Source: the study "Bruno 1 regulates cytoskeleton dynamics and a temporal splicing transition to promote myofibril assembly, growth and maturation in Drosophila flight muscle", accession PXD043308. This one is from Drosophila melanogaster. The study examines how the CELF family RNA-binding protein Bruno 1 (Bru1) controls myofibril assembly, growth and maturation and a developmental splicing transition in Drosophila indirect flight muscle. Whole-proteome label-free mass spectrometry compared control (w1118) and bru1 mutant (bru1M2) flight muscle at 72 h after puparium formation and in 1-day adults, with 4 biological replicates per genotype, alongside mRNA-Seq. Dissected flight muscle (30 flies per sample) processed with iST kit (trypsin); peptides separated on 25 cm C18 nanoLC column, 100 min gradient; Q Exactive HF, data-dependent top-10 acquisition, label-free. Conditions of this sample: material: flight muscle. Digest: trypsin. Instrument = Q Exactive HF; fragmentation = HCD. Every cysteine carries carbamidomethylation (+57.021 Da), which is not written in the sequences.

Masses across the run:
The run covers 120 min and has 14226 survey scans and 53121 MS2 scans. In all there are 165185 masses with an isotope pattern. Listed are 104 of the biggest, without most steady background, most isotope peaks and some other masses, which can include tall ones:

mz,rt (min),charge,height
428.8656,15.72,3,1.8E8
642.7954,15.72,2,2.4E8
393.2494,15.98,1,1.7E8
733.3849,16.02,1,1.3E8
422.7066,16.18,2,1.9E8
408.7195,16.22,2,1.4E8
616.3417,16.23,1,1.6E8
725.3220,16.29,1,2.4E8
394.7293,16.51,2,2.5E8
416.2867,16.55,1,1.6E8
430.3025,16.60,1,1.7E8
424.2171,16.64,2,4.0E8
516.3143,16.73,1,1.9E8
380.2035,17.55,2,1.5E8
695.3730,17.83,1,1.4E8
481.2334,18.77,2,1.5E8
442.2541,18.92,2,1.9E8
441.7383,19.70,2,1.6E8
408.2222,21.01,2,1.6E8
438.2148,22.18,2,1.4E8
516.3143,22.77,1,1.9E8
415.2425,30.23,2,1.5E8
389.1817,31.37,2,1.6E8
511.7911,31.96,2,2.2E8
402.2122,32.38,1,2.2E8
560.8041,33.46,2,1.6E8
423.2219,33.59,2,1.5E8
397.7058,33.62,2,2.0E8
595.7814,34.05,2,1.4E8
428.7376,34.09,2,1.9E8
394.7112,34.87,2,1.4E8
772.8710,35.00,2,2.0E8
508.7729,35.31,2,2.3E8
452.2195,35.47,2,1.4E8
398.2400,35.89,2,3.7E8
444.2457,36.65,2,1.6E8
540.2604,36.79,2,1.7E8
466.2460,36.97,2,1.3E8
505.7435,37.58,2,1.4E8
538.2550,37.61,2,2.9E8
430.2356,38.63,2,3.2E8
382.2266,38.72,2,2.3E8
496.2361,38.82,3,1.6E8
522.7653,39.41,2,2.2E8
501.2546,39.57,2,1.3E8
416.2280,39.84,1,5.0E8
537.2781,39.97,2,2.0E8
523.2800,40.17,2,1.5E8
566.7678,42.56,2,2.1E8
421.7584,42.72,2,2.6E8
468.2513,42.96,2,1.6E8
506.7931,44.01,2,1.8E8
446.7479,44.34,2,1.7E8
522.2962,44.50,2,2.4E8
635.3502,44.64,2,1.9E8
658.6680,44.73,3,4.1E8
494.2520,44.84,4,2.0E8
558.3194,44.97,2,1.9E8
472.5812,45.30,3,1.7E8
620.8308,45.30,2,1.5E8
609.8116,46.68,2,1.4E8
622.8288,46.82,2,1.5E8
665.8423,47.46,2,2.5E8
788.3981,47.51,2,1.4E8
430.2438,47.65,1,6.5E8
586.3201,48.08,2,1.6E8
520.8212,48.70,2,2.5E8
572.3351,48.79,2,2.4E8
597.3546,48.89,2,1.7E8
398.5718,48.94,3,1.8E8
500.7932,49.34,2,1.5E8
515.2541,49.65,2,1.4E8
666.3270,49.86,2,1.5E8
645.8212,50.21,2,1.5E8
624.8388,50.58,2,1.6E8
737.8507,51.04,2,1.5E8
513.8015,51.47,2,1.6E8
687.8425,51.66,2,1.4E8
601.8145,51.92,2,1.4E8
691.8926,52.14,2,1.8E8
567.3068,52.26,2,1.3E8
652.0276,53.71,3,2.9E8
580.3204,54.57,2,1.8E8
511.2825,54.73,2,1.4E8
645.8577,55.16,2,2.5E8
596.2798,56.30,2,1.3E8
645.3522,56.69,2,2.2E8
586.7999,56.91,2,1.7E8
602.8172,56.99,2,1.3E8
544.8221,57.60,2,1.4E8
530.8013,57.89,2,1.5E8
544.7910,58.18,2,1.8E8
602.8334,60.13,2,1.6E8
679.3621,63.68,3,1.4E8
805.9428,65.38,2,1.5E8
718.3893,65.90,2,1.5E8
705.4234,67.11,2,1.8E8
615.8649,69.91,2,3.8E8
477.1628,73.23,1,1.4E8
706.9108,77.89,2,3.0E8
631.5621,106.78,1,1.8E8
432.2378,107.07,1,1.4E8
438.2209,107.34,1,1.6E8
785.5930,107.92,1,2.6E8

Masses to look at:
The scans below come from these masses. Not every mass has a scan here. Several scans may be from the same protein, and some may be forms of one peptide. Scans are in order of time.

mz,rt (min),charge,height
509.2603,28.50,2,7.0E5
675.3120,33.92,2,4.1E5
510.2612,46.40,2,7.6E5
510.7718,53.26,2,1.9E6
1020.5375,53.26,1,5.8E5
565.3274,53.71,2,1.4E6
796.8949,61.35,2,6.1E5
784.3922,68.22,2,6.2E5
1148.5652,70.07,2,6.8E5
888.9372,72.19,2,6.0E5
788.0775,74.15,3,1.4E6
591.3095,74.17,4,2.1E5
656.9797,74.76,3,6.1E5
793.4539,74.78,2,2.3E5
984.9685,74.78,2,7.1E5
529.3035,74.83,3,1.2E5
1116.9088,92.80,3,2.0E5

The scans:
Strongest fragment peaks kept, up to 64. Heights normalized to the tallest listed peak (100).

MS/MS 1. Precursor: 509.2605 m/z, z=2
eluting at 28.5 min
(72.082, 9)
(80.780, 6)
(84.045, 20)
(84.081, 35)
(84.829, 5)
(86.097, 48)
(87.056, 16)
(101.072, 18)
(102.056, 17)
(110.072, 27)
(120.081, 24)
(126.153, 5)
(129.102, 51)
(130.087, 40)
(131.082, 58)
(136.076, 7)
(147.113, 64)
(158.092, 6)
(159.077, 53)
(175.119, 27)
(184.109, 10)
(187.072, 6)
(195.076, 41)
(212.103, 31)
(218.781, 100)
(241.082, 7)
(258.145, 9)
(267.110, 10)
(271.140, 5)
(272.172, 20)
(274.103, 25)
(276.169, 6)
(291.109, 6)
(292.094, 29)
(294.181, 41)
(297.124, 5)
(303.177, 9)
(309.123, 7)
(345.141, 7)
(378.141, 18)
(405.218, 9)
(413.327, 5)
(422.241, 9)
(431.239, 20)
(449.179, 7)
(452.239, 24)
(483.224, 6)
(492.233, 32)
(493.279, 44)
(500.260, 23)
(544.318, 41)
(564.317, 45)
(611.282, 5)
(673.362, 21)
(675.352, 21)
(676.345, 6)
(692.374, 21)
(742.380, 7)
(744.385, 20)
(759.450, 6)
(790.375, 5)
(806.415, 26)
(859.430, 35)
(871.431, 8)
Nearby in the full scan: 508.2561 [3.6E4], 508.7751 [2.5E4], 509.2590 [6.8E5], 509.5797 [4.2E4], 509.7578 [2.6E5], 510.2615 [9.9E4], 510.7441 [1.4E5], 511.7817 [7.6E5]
Fragment ions: 147.113 = y1 +K | 294.181 = y2 +F | 422.241 = y3 +Q | 493.279 = y4 +A | 564.317 = y5 +A | 692.374 = y6 +Q | 806.415 = y7 +N | 452.239 = y8(2+) +P | 212.103 = b2 +NP | 129.102 = y1-H2O | 130.087 = y1-NH3 | 276.169 = y2-H2O | 405.218 = y3-NH3 | 675.352 = y6-NH3 | 195.076 = b2-NH3 | 309.123 = b3-NH3 | 87.056 = a1 | 184.109 = a2 | 500.260 = precursor-H2O(2+) | 271.140 = internal QAA | 84.045 = imm. Q-NH3 | 84.081 = imm. K-NH3 | 101.072 = imm. Q | 120.081 = imm. F
Peptide candidates: {"NPNQAAQFK": "99%"}
Another precursor seems to contribute: SADAELQQR, charge 2, m/z 509.25; its peaks: 159.077 = b2 | 175.119 = y1 | 274.103 = b3 | 303.177 = y2 | 345.141 = b4 | 431.239 = y3 | 544.318 = y4 | 673.362 = y5 | 859.430 = y7

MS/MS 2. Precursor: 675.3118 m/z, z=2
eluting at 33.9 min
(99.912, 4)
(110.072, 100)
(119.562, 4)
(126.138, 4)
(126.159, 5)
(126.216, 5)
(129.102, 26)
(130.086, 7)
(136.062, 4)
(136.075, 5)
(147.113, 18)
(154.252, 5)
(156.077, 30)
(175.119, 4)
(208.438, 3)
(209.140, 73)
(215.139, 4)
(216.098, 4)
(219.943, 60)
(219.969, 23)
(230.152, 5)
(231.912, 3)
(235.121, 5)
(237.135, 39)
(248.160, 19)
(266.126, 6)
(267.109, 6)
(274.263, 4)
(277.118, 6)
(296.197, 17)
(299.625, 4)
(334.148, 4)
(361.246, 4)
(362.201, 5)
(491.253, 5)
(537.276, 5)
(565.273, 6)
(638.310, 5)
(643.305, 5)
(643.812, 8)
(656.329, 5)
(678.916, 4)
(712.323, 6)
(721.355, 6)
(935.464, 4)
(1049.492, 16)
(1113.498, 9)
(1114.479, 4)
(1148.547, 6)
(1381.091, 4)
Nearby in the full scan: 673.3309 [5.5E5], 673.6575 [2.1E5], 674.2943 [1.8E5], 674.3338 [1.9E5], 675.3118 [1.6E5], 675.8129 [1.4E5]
Fragment ions: 147.113 = y1 +K | 248.160 = y2 +T | 362.201 = y3 +N | 491.253 = y4 +E | 638.310 = y5 +F | 1113.498 = y9 | 237.135 = b2 +HV | 565.273 = b5 +DNV | 129.102 = y1-H2O | 130.086 = y1-NH3 | 230.152 = y2-H2O | 721.355 = y6-CH4SO | 1049.492 = y9-CH4SO | 334.148 = b3-H2O | 209.140 = a2 | 537.276 = a5 | 216.098 = internal NT | 277.118 = internal FE | 110.072 = imm. H
Peptide candidates: {"HVDNVM(ox)FENTK": "99%"}

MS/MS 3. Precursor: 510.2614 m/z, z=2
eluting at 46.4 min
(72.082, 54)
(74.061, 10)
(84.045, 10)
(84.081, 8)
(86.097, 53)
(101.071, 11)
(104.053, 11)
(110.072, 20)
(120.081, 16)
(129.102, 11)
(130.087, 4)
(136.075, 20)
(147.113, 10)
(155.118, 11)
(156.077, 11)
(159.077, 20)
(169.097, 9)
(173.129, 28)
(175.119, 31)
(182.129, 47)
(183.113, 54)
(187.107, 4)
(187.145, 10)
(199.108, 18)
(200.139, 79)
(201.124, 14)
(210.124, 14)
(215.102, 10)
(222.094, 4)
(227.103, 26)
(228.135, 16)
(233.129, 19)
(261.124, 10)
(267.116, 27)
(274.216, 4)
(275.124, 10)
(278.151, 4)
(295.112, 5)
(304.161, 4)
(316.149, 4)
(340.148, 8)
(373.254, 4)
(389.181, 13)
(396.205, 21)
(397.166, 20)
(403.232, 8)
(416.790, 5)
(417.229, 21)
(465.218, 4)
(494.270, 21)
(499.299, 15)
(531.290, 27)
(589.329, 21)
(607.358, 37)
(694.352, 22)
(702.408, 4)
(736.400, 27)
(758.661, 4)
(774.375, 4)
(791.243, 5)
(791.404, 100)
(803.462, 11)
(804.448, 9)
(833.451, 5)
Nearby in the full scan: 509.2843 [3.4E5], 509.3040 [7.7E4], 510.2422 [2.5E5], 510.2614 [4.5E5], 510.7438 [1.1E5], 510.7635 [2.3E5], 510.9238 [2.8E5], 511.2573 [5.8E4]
Fragment ions: 175.119 = y1 +R | 494.270 = y4 +GYV | 607.358 = y5 +L | 736.400 = y6 +E | 833.451 = y7 +P | 417.229 = y7(2+) | 159.077 = a2 | 72.082 = imm. V | 84.045 = imm. E-H2O | 86.097 = imm. L/I | 136.075 = imm. Y
Peptide candidates: {"DAPELGYVR": "99%"}

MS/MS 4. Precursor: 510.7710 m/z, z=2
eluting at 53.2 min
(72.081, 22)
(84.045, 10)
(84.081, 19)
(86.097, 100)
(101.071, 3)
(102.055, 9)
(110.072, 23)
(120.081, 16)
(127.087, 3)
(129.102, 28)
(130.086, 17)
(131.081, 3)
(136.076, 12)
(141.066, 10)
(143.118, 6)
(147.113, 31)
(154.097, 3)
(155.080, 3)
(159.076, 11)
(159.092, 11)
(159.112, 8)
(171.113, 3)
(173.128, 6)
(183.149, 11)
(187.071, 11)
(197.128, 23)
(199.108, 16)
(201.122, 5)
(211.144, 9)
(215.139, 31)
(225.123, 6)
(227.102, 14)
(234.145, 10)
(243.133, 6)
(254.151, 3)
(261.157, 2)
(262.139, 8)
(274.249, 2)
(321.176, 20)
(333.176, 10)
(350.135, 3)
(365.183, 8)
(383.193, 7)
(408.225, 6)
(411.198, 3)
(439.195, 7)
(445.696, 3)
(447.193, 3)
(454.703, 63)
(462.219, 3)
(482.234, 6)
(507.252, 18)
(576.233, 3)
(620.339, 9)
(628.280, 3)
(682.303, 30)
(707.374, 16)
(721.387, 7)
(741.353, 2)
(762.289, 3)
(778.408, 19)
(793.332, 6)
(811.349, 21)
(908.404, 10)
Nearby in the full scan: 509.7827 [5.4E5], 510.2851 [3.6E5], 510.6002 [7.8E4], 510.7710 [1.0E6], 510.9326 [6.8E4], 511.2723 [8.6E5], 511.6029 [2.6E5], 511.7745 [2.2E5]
Fragment ions: 147.113 = y1 +K | 234.145 = y2 +S | 321.176 = y3 +S | 507.252 = y4 +W | 620.339 = y5 +L | 707.374 = y6 +S | 778.408 = y7 +A | 243.133 = b2 +EL | 129.102 = y1-H2O | 130.086 = y1-NH3 | 225.123 = b2-H2O | 383.193 = b4-H2O | 102.055 = a1 | 215.139 = a2 | 84.045 = imm. E-H2O | 84.081 = imm. K-NH3 | 86.097 = imm. L/I | 159.092 = imm. W
Peptide candidates: {"ELASLWSSK": "99%"}

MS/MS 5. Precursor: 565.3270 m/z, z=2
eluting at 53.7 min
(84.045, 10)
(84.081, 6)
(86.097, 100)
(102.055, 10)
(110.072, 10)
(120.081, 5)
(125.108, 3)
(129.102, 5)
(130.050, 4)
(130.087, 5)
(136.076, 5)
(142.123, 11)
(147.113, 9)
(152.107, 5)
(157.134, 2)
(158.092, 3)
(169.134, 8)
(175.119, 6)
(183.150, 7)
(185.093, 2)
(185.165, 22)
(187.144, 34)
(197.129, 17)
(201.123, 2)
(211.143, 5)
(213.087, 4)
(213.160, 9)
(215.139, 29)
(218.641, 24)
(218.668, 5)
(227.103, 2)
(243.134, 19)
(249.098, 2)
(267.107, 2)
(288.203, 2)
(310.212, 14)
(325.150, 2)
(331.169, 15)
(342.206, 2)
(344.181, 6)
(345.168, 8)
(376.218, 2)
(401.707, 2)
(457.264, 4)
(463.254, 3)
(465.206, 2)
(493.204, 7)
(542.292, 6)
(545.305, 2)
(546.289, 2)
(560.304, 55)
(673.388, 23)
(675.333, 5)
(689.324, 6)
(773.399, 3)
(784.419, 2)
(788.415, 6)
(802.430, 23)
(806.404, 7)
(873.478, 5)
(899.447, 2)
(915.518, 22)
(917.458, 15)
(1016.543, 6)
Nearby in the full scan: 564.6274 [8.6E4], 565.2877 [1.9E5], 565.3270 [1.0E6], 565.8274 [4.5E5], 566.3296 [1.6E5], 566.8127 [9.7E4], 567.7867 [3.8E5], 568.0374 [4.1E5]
Fragment ions: 147.113 = y1 +K | 376.218 = y4 +GTA | 463.254 = y5 +S | 560.304 = y6 +P | 673.388 = y7 +L | 802.430 = y8 +E | 915.518 = y9 +L | 1016.543 = y10 +T | 215.139 = b2 +LT | 457.264 = b4 +LE | 129.102 = y1-H2O | 130.087 = y1-NH3 | 201.123 = y2-NH3 | 542.292 = y6-H2O | 784.419 = y8-H2O | 197.129 = b2-H2O | 310.212 = b3-H2O | 187.144 = a2 | 183.150 = internal LP-CO | 185.093 = internal PS | 211.143 = internal LP | 243.134 = internal LE | 344.181 = internal TLE | 84.045 = imm. E-H2O | 84.081 = imm. K-NH3 | 86.097 = imm. L/I | 102.055 = imm. E
Peptide candidates: {"LTLELPSGTAK": "99%"}

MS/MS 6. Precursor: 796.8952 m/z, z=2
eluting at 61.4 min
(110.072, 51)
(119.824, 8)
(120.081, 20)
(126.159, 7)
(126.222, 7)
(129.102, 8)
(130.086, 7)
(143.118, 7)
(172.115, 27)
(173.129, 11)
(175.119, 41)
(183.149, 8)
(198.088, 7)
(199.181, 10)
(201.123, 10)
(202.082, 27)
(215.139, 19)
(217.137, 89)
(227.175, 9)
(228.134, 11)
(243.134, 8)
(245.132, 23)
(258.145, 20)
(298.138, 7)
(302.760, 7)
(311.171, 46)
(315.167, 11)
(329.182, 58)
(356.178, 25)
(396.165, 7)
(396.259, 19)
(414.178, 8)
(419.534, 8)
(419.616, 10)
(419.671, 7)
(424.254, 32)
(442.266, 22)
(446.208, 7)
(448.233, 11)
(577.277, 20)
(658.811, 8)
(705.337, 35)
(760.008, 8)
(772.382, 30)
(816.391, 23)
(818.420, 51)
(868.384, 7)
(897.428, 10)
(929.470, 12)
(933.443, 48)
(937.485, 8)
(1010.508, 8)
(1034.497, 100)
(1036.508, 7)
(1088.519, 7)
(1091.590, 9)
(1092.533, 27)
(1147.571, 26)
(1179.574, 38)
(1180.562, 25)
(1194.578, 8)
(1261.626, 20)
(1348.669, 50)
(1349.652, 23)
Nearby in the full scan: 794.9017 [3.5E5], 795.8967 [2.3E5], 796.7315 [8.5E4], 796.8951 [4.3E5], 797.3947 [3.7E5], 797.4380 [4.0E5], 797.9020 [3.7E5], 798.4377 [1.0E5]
Fragment ions: 175.119 = y1 +R | 448.233 = y3 +CI | 577.277 = y4 +E | 705.337 = y5 +Q | 818.420 = y6 +L | 933.443 = y7 +D | 1034.497 = y8 +T | 1147.571 = y9 +L | 1261.626 = y10 +N | 1348.669 = y11 +S | 245.132 = b2 +ML | 446.208 = b4 +SN | 217.137 = a2 | 311.171 = internal NLT-H2O | 315.167 = internal LSN | 329.182 = internal NLT
Peptide candidates: {"MLSNLTDLQECIR": "99%"}

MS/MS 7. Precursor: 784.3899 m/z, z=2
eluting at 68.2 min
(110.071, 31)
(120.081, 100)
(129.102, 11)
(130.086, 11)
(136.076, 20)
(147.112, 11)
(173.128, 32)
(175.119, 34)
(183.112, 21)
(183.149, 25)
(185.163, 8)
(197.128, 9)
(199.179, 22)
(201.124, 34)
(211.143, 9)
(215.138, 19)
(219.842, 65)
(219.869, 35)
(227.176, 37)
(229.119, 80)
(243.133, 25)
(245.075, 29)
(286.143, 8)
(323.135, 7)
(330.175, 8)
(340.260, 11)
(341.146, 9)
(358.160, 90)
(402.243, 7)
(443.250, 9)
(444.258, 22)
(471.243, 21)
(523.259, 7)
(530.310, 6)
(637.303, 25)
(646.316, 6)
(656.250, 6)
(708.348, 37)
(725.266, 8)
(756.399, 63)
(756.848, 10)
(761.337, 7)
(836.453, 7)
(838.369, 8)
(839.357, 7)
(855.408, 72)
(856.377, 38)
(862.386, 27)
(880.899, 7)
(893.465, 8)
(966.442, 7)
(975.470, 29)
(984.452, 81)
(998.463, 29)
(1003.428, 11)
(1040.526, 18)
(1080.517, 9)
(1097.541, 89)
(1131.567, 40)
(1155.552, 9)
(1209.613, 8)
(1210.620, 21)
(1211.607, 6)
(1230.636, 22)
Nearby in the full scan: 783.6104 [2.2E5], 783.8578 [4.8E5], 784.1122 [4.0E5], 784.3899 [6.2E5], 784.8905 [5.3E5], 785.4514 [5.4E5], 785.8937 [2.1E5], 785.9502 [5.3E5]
Fragment ions: 175.119 = y1 +R | 523.259 = y4 +SNF | 637.303 = y5 +N | 708.348 = y6 +A | 855.408 = y7 +F | 984.452 = y8 +E | 1097.541 = y9 +L | 1210.620 = y10 +I | 229.119 = b2 +LD | 358.160 = b3 +E | 471.243 = b4 +I | 966.442 = y8-H2O | 1080.517 = y9-NH3 | 201.124 = a2 | 443.250 = a4 | 199.179 = internal IL-CO | 215.138 = internal EI-CO | 227.176 = internal IL | 243.133 = internal EI | 245.075 = internal DE | 120.081 = imm. F
Peptide candidates: {"LDEILEFANSNFR": "99%"}

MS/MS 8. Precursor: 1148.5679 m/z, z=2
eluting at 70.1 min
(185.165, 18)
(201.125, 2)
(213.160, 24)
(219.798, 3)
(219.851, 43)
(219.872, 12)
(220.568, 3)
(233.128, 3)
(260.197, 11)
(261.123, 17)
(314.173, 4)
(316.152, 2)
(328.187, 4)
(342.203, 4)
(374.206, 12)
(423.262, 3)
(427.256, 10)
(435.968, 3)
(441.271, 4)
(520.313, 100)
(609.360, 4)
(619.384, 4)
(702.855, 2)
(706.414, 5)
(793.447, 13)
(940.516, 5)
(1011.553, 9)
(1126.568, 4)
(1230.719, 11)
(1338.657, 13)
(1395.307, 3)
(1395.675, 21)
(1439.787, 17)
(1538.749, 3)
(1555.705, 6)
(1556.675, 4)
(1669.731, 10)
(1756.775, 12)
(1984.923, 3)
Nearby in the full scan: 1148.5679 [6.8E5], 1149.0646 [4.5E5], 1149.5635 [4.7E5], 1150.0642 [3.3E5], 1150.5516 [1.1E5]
Fragment ions: 260.197 = y2 +IK | 423.262 = y3 +Y | 520.313 = y4 +P | 619.384 = y5 +V | 706.414 = y6 +S | 793.447 = y7 +S | 940.516 = y8 +F | 1011.553 = y9 +A | 1126.568 = y10 +D | 1338.657 = y12 +PD | 1395.675 = y13 +G | 1555.705 = y14 +C | 1756.775 = y16 +SN | 213.160 = b2 +LV | 427.256 = b4 +VD | 609.360 = b6-H2O | 185.165 = a2 | 201.125 = internal LS | 233.128 = internal PY-CO | 261.123 = internal PY | 314.173 = internal VVD | 316.152 = internal DLS | 328.187 = internal VDL | 374.206 = internal PYI
Peptide candidates: {"LVVDLSNCGPDDAFSSVPYIK": "99%"}

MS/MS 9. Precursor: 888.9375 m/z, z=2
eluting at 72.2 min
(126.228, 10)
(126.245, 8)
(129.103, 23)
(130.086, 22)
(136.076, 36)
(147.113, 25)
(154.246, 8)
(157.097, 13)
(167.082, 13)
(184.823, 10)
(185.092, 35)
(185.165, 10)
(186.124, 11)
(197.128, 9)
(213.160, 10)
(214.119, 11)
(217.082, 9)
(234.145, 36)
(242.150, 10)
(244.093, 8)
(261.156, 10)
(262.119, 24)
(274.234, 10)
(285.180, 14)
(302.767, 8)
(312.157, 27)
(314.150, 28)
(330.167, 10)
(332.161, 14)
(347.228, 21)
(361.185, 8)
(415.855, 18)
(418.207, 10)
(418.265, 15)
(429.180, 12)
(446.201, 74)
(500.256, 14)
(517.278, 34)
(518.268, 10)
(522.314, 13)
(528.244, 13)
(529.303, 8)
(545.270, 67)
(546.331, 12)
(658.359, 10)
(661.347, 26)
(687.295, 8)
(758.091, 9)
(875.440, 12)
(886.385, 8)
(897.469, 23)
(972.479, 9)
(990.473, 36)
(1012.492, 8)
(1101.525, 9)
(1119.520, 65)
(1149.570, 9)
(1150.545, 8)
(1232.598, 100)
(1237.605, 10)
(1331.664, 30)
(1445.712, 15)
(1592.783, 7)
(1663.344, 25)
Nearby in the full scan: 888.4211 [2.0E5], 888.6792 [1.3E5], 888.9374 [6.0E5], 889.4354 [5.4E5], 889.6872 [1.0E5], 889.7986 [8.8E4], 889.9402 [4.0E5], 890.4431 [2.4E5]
Fragment ions: 147.113 = y1 +K | 234.145 = y2 +S | 347.228 = y3 +L | 418.265 = y4 +A | 546.331 = y5 +Q | 661.347 = y6 +D | 875.440 = y8 +DV | 990.473 = y9 +D | 1119.520 = y10 +E | 1232.598 = y11 +I | 1331.664 = y12 +V | 1445.712 = y13 +N | 1592.783 = y14 +F | 185.092 = b2 +PS | 332.161 = b3 +F | 446.201 = b4 +N | 545.270 = b5 +V | 658.359 = b6 +I | 129.103 = y1-H2O | 130.086 = y1-NH3 | 529.303 = y5-NH3 | 167.082 = b2-H2O | 314.150 = b3-H2O | 429.180 = b4-NH3 | 528.244 = b5-NH3 | 157.097 = a2 | 418.207 = a4 | 517.278 = a5 | 185.165 = internal VI-CO | 186.124 = internal NV-CO | 213.160 = internal VI | 214.119 = internal NV | 244.093 = internal DQ | 262.119 = internal FN | 361.185 = internal FNV
Peptide candidates: {"PSFNVIEDDVDQALSK": "99%"}

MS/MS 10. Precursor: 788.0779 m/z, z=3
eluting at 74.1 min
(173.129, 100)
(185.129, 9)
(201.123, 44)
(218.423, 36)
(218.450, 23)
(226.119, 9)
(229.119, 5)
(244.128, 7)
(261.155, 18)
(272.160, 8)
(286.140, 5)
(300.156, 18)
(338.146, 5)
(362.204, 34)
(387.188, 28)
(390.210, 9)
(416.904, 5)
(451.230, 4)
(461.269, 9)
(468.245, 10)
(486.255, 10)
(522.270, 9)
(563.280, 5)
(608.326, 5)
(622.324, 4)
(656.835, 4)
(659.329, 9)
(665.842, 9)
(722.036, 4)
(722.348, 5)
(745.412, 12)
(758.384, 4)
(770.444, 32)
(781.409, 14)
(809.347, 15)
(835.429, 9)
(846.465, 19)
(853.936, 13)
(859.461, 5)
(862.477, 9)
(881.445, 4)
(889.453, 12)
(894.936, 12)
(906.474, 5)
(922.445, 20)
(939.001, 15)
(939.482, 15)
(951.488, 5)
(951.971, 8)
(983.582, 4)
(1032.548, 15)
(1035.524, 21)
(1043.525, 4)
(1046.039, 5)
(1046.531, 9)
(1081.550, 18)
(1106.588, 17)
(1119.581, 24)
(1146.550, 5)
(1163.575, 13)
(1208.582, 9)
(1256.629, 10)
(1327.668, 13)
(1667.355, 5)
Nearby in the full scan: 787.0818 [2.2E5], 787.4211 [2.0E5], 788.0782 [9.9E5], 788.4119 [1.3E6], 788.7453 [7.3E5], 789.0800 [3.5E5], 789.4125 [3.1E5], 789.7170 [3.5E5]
Fragment ions: 261.155 = y2 +NK | 362.204 = y3 +T | 461.269 = y4 +V | 745.412 = y7 +GNL | 846.465 = y8 +T | 1032.548 = y9 +W | 1119.581 = y10 +S | 1256.629 = y11 +H | 1327.668 = y12 +A | 853.936 = y15(2+) +HEI | 889.453 = y16(2+) +A | 939.001 = y17(2+) +V | 1046.039 = y19(2+) +DV | 1081.550 = y20(2+) +A | 201.123 = b2 +SL | 272.160 = b3 +A | 387.188 = b4 +D | 486.255 = b5 +V | 1106.588 = b11 | 622.324 = b12(2+) +H | 665.842 = b13(2+) +S | 894.936 = b17(2+) | 951.488 = b18(2+) +L | 244.128 = y2-NH3 | 468.245 = b5-H2O | 656.835 = b13-H2O(2+) | 173.129 = a2 | 185.129 = internal LA | 286.140 = internal ADV | 300.156 = internal LAD | 338.146 = internal AHE | 451.230 = internal AHEI
Peptide candidates: {"SLADVVAHEIAHSWTGNLVTNK": "99%"}

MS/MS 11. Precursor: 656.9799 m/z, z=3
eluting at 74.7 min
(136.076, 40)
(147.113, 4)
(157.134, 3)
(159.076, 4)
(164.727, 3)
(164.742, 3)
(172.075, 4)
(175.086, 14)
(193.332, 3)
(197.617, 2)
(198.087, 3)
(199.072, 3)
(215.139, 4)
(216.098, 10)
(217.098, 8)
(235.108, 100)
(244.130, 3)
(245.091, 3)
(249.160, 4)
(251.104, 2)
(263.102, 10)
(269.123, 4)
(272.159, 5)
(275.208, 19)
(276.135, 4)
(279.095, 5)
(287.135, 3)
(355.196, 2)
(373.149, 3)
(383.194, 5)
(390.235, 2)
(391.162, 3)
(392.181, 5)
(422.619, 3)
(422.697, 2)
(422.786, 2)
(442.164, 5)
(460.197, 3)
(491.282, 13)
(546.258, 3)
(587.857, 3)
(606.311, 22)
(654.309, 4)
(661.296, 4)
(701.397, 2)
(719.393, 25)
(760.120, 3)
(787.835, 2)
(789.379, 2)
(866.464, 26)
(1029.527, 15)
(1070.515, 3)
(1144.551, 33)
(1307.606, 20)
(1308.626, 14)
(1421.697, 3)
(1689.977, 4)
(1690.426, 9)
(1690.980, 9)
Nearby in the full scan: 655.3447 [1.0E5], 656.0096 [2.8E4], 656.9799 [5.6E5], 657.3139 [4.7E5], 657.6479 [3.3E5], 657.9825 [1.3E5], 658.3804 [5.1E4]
Fragment ions: 147.113 = y1 +K | 275.208 = y2 +K | 390.235 = y3 +D | 491.282 = y4 +T | 606.311 = y5 +D | 719.393 = y6 +I | 866.464 = y7 +F | 1029.527 = y8 +Y | 1144.551 = y9 +D | 1307.606 = y10 +Y | 654.309 = y10(2+) | 263.102 = b2 +DF | 391.162 = b3 +Q | 245.091 = b2-H2O | 373.149 = b3-H2O | 235.108 = a2 | 159.076 = internal SA | 198.087 = internal QS-H2O | 216.098 = internal QS | 244.130 = internal DK | 251.104 = internal YD-CO | 269.123 = internal QSA-H2O | 272.159 = internal SAL | 276.135 = internal FQ | 279.095 = internal YD | 287.135 = internal QSA | 392.181 = internal LYD | 442.164 = internal YDY | 136.076 = imm. Y
Peptide candidates: {"DFQSALYDYFIDTDKK": "99%"}

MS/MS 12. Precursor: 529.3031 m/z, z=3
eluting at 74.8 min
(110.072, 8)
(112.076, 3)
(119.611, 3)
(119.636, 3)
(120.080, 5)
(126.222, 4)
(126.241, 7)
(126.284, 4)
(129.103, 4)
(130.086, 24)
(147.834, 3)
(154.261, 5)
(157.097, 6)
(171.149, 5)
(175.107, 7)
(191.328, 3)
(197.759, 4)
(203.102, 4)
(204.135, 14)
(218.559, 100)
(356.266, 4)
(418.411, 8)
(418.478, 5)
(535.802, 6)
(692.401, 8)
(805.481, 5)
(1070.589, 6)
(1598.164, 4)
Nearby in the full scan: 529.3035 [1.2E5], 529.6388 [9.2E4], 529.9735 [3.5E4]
Fragment ions: 204.135 = y2 +GK | 692.401 = y6 | 805.481 = y7 +L | 1070.589 = y9 +HQ | 535.802 = y9(2+) | 203.102 = b2 +TT | 129.103 = y1-H2O | 130.086 = y1-NH3 | 175.107 = a2 | 110.072 = imm. H | 120.080 = imm. F
Peptide candidates: {"TTISIHQLIDFLGK": "90%"}

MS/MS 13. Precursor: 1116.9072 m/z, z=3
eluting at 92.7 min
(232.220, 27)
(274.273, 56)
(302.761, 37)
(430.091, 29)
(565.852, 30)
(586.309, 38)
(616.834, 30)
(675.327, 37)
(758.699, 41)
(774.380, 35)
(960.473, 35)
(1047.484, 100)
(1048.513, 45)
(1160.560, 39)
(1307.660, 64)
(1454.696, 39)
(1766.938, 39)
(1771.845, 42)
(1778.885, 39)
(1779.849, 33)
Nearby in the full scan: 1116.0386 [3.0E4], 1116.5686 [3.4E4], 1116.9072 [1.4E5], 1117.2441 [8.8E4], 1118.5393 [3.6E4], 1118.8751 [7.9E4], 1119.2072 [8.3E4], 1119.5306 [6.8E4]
Fragment ions: 675.327 = y6 | 774.380 = y7 +V | 960.473 = y9 +DA | 1047.484 = y10 +S | 1160.560 = y11 +I | 1307.660 = y12 +F | 1454.696 = y13 +F | 1778.885 = y16 +PIN
Peptide candidates: {"DINVTNATLLAGGSELPINFFISDAVDDIGQK isolated at M+1": "55%", "something else": "45%"}

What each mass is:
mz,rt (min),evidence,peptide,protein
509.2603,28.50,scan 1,NPNQAAQFK,Npl4
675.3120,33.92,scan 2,HVDNVM(ox)FENTK,Npl4
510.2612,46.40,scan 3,DAPELGYVR,Npl4
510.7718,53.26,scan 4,ELASLWSSK,Leukotriene A(4) hydrolase (Q9VJ39)
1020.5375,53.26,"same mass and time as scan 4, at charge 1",ELASLWSSK,Leukotriene A(4) hydrolase (Q9VJ39)
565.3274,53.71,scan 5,LTLELPSGTAK,Leukotriene A(4) hydrolase (Q9VJ39)
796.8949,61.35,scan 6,MLSNLTDLQECIR,Leukotriene A(4) hydrolase (Q9VJ39)
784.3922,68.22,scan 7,LDEILEFANSNFR,Leukotriene A(4) hydrolase (Q9VJ39)
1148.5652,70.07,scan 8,LVVDLSNCGPDDAFSSVPYIK,Leukotriene A(4) hydrolase (Q9VJ39)
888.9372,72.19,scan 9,PSFNVIEDDVDQALSK,Npl4
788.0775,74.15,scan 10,SLADVVAHEIAHSWTGNLVTNK,Leukotriene A(4) hydrolase (Q9VJ39)
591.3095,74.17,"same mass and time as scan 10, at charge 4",SLADVVAHEIAHSWTGNLVTNK,Leukotriene A(4) hydrolase (Q9VJ39)
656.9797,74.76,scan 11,DFQSALYDYFIDTDKK,Leukotriene A(4) hydrolase (Q9VJ39)
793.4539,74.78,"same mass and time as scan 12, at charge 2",TTISIHQLIDFLGK,Leukotriene A(4) hydrolase (Q9VJ39)
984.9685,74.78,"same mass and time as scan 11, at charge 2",DFQSALYDYFIDTDKK,Leukotriene A(4) hydrolase (Q9VJ39)
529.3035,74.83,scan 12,TTISIHQLIDFLGK,Leukotriene A(4) hydrolase (Q9VJ39)
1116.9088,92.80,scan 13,DINVTNATLLAGGSELPINFFISDAVDDIGQK isolated at M+1 (uncertain),"Leukotriene A(4) hydrolase (Q9VJ39), if the peptide is right"

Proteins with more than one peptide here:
- Scans 1, 2, 3 and 9: 4 peptides of Nuclear protein localization protein 4 homolog (Npl4, Q9VBP9). These scans cover residues 137-152, 256-266, 439-447 and 572-580 of its 652 residues.
- Scans 4, 5, 6, 7, 8, 10, 11 and 12: 8 peptides of Leukotriene A(4) hydrolase (pepCG10602, Q9VJ39). These scans cover residues 163-173, 357-378, 411-423, 435-455, 493-508, 542-550, 563-576 and 625-637 of its 684 residues. Scan 13 may belong here too.